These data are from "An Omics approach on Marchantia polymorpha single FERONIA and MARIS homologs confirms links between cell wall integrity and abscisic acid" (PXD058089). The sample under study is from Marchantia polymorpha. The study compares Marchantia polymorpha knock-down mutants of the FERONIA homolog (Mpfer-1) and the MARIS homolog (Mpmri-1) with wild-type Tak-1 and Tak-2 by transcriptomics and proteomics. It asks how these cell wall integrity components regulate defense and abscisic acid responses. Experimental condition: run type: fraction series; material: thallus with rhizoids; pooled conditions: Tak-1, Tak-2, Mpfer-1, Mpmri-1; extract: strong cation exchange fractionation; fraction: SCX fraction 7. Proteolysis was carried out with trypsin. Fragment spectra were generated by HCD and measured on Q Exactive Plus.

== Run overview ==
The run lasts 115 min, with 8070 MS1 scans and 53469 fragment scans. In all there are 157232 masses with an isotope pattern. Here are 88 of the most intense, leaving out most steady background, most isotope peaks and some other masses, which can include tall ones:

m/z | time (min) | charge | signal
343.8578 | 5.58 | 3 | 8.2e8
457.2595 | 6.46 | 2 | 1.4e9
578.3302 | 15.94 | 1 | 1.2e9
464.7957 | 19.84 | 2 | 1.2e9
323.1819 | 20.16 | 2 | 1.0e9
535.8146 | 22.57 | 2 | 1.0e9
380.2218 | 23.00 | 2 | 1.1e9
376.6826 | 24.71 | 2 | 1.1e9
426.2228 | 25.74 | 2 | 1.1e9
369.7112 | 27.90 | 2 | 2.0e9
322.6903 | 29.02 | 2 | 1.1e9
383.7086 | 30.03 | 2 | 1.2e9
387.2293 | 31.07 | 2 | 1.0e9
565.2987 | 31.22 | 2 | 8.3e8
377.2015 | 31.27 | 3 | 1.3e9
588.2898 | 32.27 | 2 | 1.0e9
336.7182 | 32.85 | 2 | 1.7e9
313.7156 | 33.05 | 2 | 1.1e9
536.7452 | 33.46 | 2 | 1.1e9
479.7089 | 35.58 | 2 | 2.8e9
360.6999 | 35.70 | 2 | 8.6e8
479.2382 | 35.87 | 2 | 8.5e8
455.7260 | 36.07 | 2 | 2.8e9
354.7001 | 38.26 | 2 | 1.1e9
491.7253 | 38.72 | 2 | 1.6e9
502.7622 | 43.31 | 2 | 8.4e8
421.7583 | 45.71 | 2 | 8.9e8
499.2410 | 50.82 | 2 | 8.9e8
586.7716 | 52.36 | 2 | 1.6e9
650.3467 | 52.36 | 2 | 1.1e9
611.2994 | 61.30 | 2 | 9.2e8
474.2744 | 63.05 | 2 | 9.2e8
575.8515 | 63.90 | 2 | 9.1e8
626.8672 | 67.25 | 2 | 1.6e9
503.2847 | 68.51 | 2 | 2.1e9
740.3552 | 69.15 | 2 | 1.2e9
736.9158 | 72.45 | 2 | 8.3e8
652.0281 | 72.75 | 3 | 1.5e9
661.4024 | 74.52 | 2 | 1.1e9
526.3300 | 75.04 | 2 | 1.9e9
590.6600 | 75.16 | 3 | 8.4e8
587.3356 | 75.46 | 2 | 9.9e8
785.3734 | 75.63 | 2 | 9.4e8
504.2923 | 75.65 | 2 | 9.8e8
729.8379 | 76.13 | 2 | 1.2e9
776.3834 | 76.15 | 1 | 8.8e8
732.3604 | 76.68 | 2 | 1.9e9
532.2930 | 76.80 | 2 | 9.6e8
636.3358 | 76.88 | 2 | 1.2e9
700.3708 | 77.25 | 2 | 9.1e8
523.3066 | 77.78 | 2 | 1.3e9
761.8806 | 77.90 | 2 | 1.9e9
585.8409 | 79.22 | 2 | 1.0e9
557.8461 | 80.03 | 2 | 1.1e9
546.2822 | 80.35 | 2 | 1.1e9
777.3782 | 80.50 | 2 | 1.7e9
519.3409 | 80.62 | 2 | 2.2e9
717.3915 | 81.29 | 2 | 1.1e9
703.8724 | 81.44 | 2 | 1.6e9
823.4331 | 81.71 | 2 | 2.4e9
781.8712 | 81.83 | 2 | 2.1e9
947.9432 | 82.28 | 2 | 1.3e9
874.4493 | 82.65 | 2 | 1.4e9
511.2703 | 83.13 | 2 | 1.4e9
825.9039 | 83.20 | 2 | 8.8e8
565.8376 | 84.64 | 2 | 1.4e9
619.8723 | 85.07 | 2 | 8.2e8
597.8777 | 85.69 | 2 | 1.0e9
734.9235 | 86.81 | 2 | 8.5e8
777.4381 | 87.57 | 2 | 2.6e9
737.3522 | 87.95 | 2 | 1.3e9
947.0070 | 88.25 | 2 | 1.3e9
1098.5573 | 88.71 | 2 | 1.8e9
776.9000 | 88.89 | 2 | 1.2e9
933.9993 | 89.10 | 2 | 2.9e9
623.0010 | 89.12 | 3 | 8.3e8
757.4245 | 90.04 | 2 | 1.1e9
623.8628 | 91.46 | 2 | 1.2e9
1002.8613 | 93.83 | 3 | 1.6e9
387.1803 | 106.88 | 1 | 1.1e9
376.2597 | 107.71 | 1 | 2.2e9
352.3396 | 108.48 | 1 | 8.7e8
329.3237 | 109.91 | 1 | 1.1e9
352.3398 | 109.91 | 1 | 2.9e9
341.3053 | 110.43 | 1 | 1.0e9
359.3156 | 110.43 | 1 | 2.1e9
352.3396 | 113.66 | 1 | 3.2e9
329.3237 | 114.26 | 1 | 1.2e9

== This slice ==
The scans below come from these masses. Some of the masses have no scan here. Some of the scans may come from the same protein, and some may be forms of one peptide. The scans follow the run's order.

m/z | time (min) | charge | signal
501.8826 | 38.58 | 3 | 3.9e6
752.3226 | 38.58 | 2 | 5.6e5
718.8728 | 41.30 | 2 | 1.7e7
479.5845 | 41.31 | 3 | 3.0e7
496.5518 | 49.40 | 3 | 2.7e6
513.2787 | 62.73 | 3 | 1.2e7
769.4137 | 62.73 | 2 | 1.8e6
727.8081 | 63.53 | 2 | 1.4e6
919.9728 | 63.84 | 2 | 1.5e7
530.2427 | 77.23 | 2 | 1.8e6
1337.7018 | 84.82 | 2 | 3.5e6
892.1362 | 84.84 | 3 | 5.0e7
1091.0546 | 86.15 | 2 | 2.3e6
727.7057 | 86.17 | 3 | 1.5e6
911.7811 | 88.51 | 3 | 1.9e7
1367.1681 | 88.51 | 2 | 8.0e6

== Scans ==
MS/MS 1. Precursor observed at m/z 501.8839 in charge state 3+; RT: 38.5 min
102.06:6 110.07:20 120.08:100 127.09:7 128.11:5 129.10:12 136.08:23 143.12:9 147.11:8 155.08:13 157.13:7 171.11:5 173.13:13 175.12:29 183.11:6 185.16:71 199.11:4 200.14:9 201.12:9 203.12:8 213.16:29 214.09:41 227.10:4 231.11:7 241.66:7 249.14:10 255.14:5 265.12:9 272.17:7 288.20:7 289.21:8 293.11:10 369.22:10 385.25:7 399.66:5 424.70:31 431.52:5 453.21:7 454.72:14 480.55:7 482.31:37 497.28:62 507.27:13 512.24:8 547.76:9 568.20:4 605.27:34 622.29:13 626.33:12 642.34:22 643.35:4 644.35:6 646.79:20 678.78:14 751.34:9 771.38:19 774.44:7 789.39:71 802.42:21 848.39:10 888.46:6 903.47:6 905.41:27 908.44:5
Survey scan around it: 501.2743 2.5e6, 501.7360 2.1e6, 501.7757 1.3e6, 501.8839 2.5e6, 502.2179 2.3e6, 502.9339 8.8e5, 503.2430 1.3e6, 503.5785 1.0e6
Ion assignments: 175.12: y1, 288.20: y2, 385.25: y3, 482.31: y4, 241.66: y4^2+, 642.34: y5, 771.38: y6, 908.44: y7, 454.72: y7^2+, 512.24: y8^2+, 547.76: y9^2+, 605.27: y10^2+, 678.78: y11^2+, 646.79: y11-CH4SO^2+, 231.11: b2-CH4SO, 480.55: prec-CH4SO^3+, 102.06: immonium E, 110.07: immonium H, 120.08: immonium F
Putative peptide: FM[Oxidation]DADHEC[Carbamidomethyl]PPIR - 0.99

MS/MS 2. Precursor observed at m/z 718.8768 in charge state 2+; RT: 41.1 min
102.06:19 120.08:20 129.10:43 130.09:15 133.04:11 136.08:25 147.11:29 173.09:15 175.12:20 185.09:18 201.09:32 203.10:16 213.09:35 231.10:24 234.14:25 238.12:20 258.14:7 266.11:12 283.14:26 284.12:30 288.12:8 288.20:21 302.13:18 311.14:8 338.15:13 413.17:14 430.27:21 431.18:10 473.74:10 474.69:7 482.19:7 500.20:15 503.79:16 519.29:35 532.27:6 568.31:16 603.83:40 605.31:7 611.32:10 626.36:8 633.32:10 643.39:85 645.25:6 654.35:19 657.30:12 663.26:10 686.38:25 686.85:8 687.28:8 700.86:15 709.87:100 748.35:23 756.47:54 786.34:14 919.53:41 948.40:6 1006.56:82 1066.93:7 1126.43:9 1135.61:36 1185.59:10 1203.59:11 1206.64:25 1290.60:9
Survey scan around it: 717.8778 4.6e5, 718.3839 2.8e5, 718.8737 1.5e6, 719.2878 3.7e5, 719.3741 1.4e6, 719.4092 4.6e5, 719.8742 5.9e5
Ion assignments: 147.11: y1, 234.14: y2, 430.27: y4, 643.39: y6, 756.47: y7, 919.53: y8, 1006.56: y9, 503.79: y9^2+, 1135.61: y10, 568.31: y10^2+, 1206.64: y11, 603.83: y11^2+, 654.35: y12^2+, 231.10: b2, 302.13: b3, 431.18: b4, 1203.59: b11, 129.10: y1-H2O, 130.09: y1-NH3, 626.36: y6-NH3, 213.09: b2-H2O, 284.12: b3-H2O, 413.17: b4-H2O, 500.20: b5-H2O, 663.26: b6-H2O, 1185.59: b11-H2O, 102.06: a1, 203.10: a2, 709.87: prec-H2O^2+, 173.09: TA internal, 201.09: AE internal, 288.12: AES internal, 136.08: immonium Y
Putative peptide: ETAESYLGRPVSK - 0.90

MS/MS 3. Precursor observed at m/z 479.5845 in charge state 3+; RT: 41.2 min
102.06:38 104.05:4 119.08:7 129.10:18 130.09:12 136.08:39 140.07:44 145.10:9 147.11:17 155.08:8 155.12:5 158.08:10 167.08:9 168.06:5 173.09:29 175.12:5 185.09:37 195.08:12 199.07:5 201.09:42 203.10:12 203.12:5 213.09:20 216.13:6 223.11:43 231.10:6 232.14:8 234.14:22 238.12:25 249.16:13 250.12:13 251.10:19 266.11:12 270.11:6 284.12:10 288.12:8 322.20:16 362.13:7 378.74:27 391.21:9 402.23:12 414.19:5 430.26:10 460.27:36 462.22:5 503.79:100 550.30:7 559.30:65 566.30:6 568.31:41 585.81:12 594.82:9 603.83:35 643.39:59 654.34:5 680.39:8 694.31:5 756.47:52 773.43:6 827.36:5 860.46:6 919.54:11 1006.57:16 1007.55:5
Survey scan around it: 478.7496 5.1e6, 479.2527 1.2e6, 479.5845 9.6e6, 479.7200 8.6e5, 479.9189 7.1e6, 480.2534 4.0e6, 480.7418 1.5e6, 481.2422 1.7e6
The same neutral mass as scan 2, in a different charge state and at about the same time. Recurring here: that scan's y6, y7, y8, y9, y9^2+, y10^2+, y11^2+ and y12^2+.
Ion assignments: 147.11: y1, 234.14: y2, 430.26: y4, 643.39: y6, 322.20: y6^2+, 756.47: y7, 378.74: y7^2+, 919.54: y8, 460.27: y8^2+, 1006.57: y9, 503.79: y9^2+, 568.31: y10^2+, 603.83: y11^2+, 654.34: y12^2+, 231.10: b2, 129.10: y1-H2O, 130.09: y1-NH3, 216.13: y2-H2O, 559.30: y10-H2O^2+, 594.82: y11-H2O^2+, 213.09: b2-H2O, 284.12: b3-H2O, 102.06: a1, 203.10: a2, 145.10: TA-CO internal, 155.08: TA-H2O internal, 173.09: TA internal, 201.09: AE internal, 223.11: SY-CO internal, 251.10: SY internal, 270.11: AES-H2O internal, 288.12: AES internal, 136.08: immonium Y
Putative peptide: ETAESYLGRPVSK - 0.99

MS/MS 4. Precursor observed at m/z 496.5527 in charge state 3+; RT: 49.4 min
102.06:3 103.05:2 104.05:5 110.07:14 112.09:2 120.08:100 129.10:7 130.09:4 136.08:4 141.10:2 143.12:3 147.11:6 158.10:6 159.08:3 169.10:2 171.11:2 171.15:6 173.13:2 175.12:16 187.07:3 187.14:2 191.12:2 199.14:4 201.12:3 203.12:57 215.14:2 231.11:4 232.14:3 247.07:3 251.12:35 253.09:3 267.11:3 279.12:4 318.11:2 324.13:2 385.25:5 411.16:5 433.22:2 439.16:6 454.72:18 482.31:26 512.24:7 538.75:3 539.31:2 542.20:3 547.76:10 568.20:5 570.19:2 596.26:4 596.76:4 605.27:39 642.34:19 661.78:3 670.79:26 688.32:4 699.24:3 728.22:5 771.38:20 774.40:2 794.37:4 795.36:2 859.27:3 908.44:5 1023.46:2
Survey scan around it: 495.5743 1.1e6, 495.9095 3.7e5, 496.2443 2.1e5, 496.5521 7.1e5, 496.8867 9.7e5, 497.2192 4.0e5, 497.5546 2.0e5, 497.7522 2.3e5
Against scan 1, this peptide measures about 15.99 Da lighter. Shared peaks include scan 1's y4, y5, y6, y7, y7^2+, y8^2+, y9^2+ and y10^2+. Moved by the same mass, divided by the ion's charge: that scan's y11^2+ to 670.79.
Ion assignments: 175.12: y1, 385.25: y3, 482.31: y4, 642.34: y5, 771.38: y6, 908.44: y7, 454.72: y7^2+, 512.24: y8^2+, 547.76: y9^2+, 605.27: y10^2+, 670.79: y11^2+, 279.12: b2, 538.75: y9-H2O^2+, 596.26: y10-H2O^2+, 596.76: y10-NH3^2+, 661.78: y11-H2O^2+, 251.12: a2, 159.08: DA-CO internal, 187.07: DA internal, 247.07: MD internal, 253.09: DH internal, 267.11: HE internal, 318.11: MDA internal, 324.13: ADH internal, 439.16: DADH internal, 102.06: immonium E, 104.05: immonium M, 110.07: immonium H, 112.09: immonium R-NH3, 120.08: immonium F
Putative peptide: FMDADHEC[Carbamidomethyl]PPIR - 0.99

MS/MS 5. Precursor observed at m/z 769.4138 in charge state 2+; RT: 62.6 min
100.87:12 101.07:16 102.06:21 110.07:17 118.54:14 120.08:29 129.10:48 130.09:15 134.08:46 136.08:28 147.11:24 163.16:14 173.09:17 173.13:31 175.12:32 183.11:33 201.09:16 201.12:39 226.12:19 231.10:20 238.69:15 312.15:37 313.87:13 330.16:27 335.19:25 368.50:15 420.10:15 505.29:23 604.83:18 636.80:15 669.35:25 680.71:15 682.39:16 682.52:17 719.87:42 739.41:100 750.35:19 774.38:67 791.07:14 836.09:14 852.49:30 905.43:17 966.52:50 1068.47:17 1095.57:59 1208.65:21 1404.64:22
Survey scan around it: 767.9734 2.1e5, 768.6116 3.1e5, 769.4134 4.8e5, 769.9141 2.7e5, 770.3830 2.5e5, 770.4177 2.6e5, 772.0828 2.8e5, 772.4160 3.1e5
Ion assignments: 147.11: y1, 335.19: y3, 505.29: y5, 739.41: y7, 852.49: y8, 966.52: y9, 1095.57: y10, 1208.65: y11, 604.83: y11^2+, 669.35: y12^2+, 719.87: y13^2+, 201.12: b2, 330.16: b3, 129.10: y1-H2O, 130.09: y1-NH3, 183.11: b2-H2O, 312.15: b3-H2O, 173.13: a2, 231.10: TE internal, 102.06: immonium E, 110.07: immonium H
Putative peptide: VTELENLPHGLSTK - 0.99

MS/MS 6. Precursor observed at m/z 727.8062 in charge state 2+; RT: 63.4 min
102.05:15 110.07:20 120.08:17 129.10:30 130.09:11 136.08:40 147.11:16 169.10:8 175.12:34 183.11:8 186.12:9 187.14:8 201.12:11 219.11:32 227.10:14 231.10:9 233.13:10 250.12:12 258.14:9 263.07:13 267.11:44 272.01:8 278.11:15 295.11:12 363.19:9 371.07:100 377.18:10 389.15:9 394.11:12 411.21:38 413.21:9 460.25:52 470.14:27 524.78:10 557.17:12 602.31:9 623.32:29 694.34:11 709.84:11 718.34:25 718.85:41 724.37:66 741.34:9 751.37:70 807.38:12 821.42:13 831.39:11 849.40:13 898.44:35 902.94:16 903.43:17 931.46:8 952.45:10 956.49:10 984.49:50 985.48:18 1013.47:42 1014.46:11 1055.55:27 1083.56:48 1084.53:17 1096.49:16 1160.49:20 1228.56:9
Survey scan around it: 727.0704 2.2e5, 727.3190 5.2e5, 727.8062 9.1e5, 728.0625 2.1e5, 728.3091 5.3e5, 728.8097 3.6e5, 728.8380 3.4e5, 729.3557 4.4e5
Ion assignments: 175.12: y1, 363.19: y3, 460.25: y4, 623.32: y5, 694.34: y6, 751.37: y7, 898.44: y8, 1013.47: y9, 1160.49: y10, 295.11: b2, 557.17: b4, 267.11: a2, 394.11: MM[Oxidation]D internal, 120.08: immonium F, 136.08: immonium Y
Putative peptide: YMM[Oxidation]DFGAYPTSR - 0.99

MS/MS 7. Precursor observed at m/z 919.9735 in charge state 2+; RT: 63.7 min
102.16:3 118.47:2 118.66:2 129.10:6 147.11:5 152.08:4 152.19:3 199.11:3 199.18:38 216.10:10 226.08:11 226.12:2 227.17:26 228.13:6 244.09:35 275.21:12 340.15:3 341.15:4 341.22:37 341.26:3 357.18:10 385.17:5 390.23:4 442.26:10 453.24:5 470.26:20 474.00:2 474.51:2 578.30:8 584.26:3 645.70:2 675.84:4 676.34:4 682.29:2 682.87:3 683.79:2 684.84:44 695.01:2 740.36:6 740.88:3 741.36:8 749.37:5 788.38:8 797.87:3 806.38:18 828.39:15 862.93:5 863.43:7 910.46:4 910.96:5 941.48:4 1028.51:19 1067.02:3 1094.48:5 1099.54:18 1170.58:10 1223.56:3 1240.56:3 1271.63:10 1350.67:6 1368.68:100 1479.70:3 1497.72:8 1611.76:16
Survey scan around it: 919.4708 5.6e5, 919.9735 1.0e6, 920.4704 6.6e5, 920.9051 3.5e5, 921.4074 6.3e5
Ion assignments: 147.11: y1, 275.21: y2, 390.23: y3, 578.30: y5, 741.36: y6, 828.39: y7, 941.48: y8, 1028.51: y9, 1099.54: y10, 1170.58: y11, 1271.63: y12, 1368.68: y13, 684.84: y13^2+, 1497.72: y14, 749.37: y14^2+, 1611.76: y15, 806.38: y15^2+, 862.93: y16^2+, 227.17: b2, 341.22: b3, 470.26: b4, 129.10: y1-H2O, 1350.67: y13-H2O, 675.84: y13-H2O^2+, 676.34: y13-NH3^2+, 1479.70: y14-H2O, 740.36: y14-H2O^2+, 797.87: y15-NH3^2+, 453.24: b4-NH3, 199.18: a2, 442.26: a4, 910.46: prec-H2O^2+, 910.96: prec-NH3^2+, 199.11: PT internal, 216.10: NE-CO internal, 226.08: NE-H2O internal, 228.13: IN internal, 244.09: NE internal, 357.18: INE internal, 863.43: y16^2+ M+1
Putative peptide: IINEPTAASLSYGMDKK picked at isotope +1 - 0.99

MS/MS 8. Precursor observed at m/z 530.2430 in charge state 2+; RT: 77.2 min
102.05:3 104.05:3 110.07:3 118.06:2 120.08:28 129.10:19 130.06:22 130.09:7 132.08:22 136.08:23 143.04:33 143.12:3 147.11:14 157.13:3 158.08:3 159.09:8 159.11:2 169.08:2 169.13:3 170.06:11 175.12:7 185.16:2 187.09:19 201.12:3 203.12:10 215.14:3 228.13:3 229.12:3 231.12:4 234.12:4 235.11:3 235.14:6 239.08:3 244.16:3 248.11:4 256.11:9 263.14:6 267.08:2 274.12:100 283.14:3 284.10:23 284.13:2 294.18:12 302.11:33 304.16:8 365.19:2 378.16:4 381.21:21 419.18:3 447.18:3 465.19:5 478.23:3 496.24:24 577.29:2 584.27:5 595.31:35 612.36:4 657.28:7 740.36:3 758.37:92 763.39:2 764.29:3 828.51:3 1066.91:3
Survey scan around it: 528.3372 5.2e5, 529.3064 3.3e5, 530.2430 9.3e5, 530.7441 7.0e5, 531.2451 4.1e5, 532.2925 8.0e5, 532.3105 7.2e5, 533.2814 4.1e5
Ion assignments: 147.11: y1, 294.18: y2, 381.21: y3, 496.24: y4, 595.31: y5, 758.37: y6, 302.11: b2, 129.10: y1-H2O, 130.09: y1-NH3, 478.23: y4-H2O, 577.29: y5-H2O, 740.36: y6-H2O, 284.10: b2-H2O, 274.12: a2, 235.11: SF internal, 235.14: YV-CO internal, 263.14: YV internal, 378.16: YVD internal, 120.08: immonium F, 136.08: immonium Y, 159.09: immonium W
Putative peptide: DWYVDSFK - 0.99

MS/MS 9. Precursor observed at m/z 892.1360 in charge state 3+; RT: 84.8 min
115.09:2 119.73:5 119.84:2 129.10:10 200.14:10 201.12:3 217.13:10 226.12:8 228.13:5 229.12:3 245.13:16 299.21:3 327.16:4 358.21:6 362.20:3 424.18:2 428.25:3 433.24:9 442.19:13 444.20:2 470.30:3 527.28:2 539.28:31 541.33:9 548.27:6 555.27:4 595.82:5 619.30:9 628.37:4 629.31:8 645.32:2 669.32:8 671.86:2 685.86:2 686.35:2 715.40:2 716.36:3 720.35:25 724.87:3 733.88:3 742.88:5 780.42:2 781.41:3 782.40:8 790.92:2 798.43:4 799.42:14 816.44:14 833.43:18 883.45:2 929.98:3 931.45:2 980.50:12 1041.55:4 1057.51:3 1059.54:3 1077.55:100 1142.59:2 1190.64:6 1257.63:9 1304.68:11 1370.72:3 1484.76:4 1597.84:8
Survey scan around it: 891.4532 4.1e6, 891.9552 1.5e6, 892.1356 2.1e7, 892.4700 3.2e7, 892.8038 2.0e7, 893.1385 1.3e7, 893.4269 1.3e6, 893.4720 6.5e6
Ion assignments: 362.20: y4, 433.24: y5, 548.27: y6, 619.30: y7, 720.35: y8, 833.43: y9, 980.50: y10, 1077.55: y11, 539.28: y11^2+, 1190.64: y12, 595.82: y12^2+, 1304.68: y13, 929.98: y18^2+, 200.14: b2, 299.21: b3, 428.25: b4, 541.33: b5, 628.37: b6, 715.40: b7, 816.44: b8, 1041.55: b10, 1142.59: b11, 1257.63: b12, 629.31: b12^2+, 1370.72: b13, 685.86: b13^2+, 1484.76: b14, 742.88: b14^2+, 1597.84: b15, 799.42: b15^2+, 129.10: y1-H2O, 201.12: y2-NH3, 1059.54: y11-H2O, 798.43: b8-H2O, 733.88: b14-H2O^2+, 217.13: PF-CO internal, 226.12: PQ internal, 228.13: IN internal, 229.12: VE internal, 245.13: PF internal, 327.16: TPQ internal, 358.21: LPF internal, 442.19: PQTD internal, 470.30: KVEL internal, 555.27: PQTDI internal, 645.32: PFITAD internal, 669.32: PQTDIN internal
Putative peptide: AKVELSSTPQTDINLPFITADASGAK - 0.99

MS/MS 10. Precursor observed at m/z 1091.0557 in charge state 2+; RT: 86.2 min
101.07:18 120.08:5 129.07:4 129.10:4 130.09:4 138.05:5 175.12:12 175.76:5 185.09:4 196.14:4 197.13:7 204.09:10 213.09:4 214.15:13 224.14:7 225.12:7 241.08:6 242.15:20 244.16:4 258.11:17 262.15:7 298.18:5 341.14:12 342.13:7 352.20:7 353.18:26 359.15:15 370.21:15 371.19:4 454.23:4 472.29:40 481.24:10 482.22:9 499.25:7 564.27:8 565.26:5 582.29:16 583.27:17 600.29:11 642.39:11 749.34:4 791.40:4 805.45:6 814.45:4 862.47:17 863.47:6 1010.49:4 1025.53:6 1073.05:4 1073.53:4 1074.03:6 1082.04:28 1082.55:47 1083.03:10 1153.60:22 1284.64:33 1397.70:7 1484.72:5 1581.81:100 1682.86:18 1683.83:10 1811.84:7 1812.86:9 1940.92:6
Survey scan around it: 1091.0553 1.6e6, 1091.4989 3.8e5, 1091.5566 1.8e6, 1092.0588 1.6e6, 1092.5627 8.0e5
Ion assignments: 175.12: y1, 262.15: y2, 472.29: y4, 642.39: y6, 805.45: y7, 862.47: y8, 1025.53: y9, 1082.55: y10, 1153.60: y11, 1284.64: y12, 1397.70: y13, 1581.81: y15, 791.40: y15^2+, 1682.86: y16, 242.15: b2, 370.21: b3, 499.25: b4, 600.29: b5, 224.14: b2-H2O, 225.12: b2-NH3, 352.20: b3-H2O, 353.18: b3-NH3, 481.24: b4-H2O, 482.22: b4-NH3, 582.29: b5-H2O, 583.27: b5-NH3, 1010.49: b9-H2O, 101.07: a1, 214.15: a2, 1082.04: prec-H2O^2+, 129.07: AG internal, 185.09: PS internal, 258.11: QE internal, 298.18: PSI internal, 341.14: QET-H2O internal, 359.15: QET internal, 371.19: LQE internal
Putative peptide: QLQETPSIMAGYGYGLPISR - 0.99

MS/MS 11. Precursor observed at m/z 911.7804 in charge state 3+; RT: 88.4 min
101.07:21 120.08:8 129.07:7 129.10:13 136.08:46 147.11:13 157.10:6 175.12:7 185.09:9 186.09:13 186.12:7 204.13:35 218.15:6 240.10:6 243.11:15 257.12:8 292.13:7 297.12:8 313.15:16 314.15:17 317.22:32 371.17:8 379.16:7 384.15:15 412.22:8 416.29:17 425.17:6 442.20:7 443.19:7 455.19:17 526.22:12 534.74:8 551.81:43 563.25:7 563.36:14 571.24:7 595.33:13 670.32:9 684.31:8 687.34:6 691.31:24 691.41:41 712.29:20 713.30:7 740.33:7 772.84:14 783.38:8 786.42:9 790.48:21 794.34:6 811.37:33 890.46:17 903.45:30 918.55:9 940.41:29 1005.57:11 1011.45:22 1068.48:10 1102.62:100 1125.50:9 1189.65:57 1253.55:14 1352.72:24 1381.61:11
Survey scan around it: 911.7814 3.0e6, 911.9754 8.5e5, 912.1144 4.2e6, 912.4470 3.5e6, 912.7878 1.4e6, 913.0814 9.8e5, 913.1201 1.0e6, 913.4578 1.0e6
Ion assignments: 147.11: y1, 204.13: y2, 317.22: y3, 416.29: y4, 563.36: y5, 691.41: y7, 790.48: y8, 918.55: y9, 1005.57: y10, 1102.62: y11, 551.81: y11^2+, 1189.65: y12, 595.33: y12^2+, 1352.72: y13, 455.19: b5, 526.22: b6, 811.37: b8, 940.41: b9, 1011.45: b10, 1068.48: b11, 1125.50: b12, 1253.55: b13, 1381.61: b14, 129.10: y1-H2O, 186.12: y2-H2O, 794.34: b8-NH3, 129.07: AG internal, 157.10: VG internal, 185.09: SP internal, 186.09: GQ internal, 243.11: GGQ internal, 257.12: QQ internal, 292.13: QY internal, 313.15: PSQ internal, 314.15: GQQ internal, 371.17: GGQQ internal, 379.16: QYS internal, 384.15: PNGD internal, 412.22: PSQV internal, 101.07: immonium Q, 120.08: immonium F, 136.08: immonium Y
Putative peptide: APNGDAWVEAGGQQYSPSQVGAFVLGK - 0.98

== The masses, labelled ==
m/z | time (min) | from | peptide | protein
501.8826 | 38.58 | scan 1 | FM[Oxidation]DADHEC[Carbamidomethyl]PPIR | Protein-serine/threonine kinase (A0AAF6B4G9)
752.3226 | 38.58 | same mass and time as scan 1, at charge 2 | FM[Oxidation]DADHEC[Carbamidomethyl]PPIR | Protein-serine/threonine kinase (A0AAF6B4G9)
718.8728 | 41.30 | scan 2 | ETAESYLGRPVSK | Uncharacterized protein (A0A176WF98)
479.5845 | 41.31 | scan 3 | ETAESYLGRPVSK | Uncharacterized protein (A0A176WF98)
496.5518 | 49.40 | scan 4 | FMDADHEC[Carbamidomethyl]PPIR | Protein-serine/threonine kinase (A0AAF6B4G9)
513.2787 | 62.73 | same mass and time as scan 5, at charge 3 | VTELENLPHGLSTK | Protein-serine/threonine kinase (A0AAF6B4G9)
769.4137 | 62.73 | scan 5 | VTELENLPHGLSTK | Protein-serine/threonine kinase (A0AAF6B4G9)
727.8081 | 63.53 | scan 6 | YMM[Oxidation]DFGAYPTSR | Protein-serine/threonine kinase (A0AAF6B4G9)
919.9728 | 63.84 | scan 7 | IINEPTAASLSYGMDKK picked at isotope +1 | Uncharacterized protein (A0A176WF98)
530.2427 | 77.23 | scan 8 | DWYVDSFK | Protein-serine/threonine kinase (A0AAF6B4G9)
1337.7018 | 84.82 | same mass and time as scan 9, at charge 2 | AKVELSSTPQTDINLPFITADASGAK | Uncharacterized protein (A0A176WF98)
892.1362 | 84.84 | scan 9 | AKVELSSTPQTDINLPFITADASGAK | Uncharacterized protein (A0A176WF98)
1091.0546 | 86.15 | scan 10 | QLQETPSIMAGYGYGLPISR | Protein-serine/threonine kinase (A0AAF6B4G9)
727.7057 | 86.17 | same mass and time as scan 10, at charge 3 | QLQETPSIMAGYGYGLPISR | Protein-serine/threonine kinase (A0AAF6B4G9)
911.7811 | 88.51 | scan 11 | APNGDAWVEAGGQQYSPSQVGAFVLGK | Uncharacterized protein (A0A176WF98)
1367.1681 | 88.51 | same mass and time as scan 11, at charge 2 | APNGDAWVEAGGQQYSPSQVGAFVLGK | Uncharacterized protein (A0A176WF98)

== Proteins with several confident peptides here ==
- Scans 1, 4, 5, 6, 8 and 10: 5 peptides of Protein-serine/threonine kinase (Mp_3g24810, A0AAF6B4G9). These scans cover residues 41-52, 73-86, 94-101, 263-274 and 321-340 of its 377 residues.
- Scans 2, 3, 7, 9 and 11: 4 peptides of Uncharacterized protein (AXG93_1962s1700, A0A176WF98). These scans cover residues 160-186, 189-201, 232-248 and 327-352 of its 690 residues.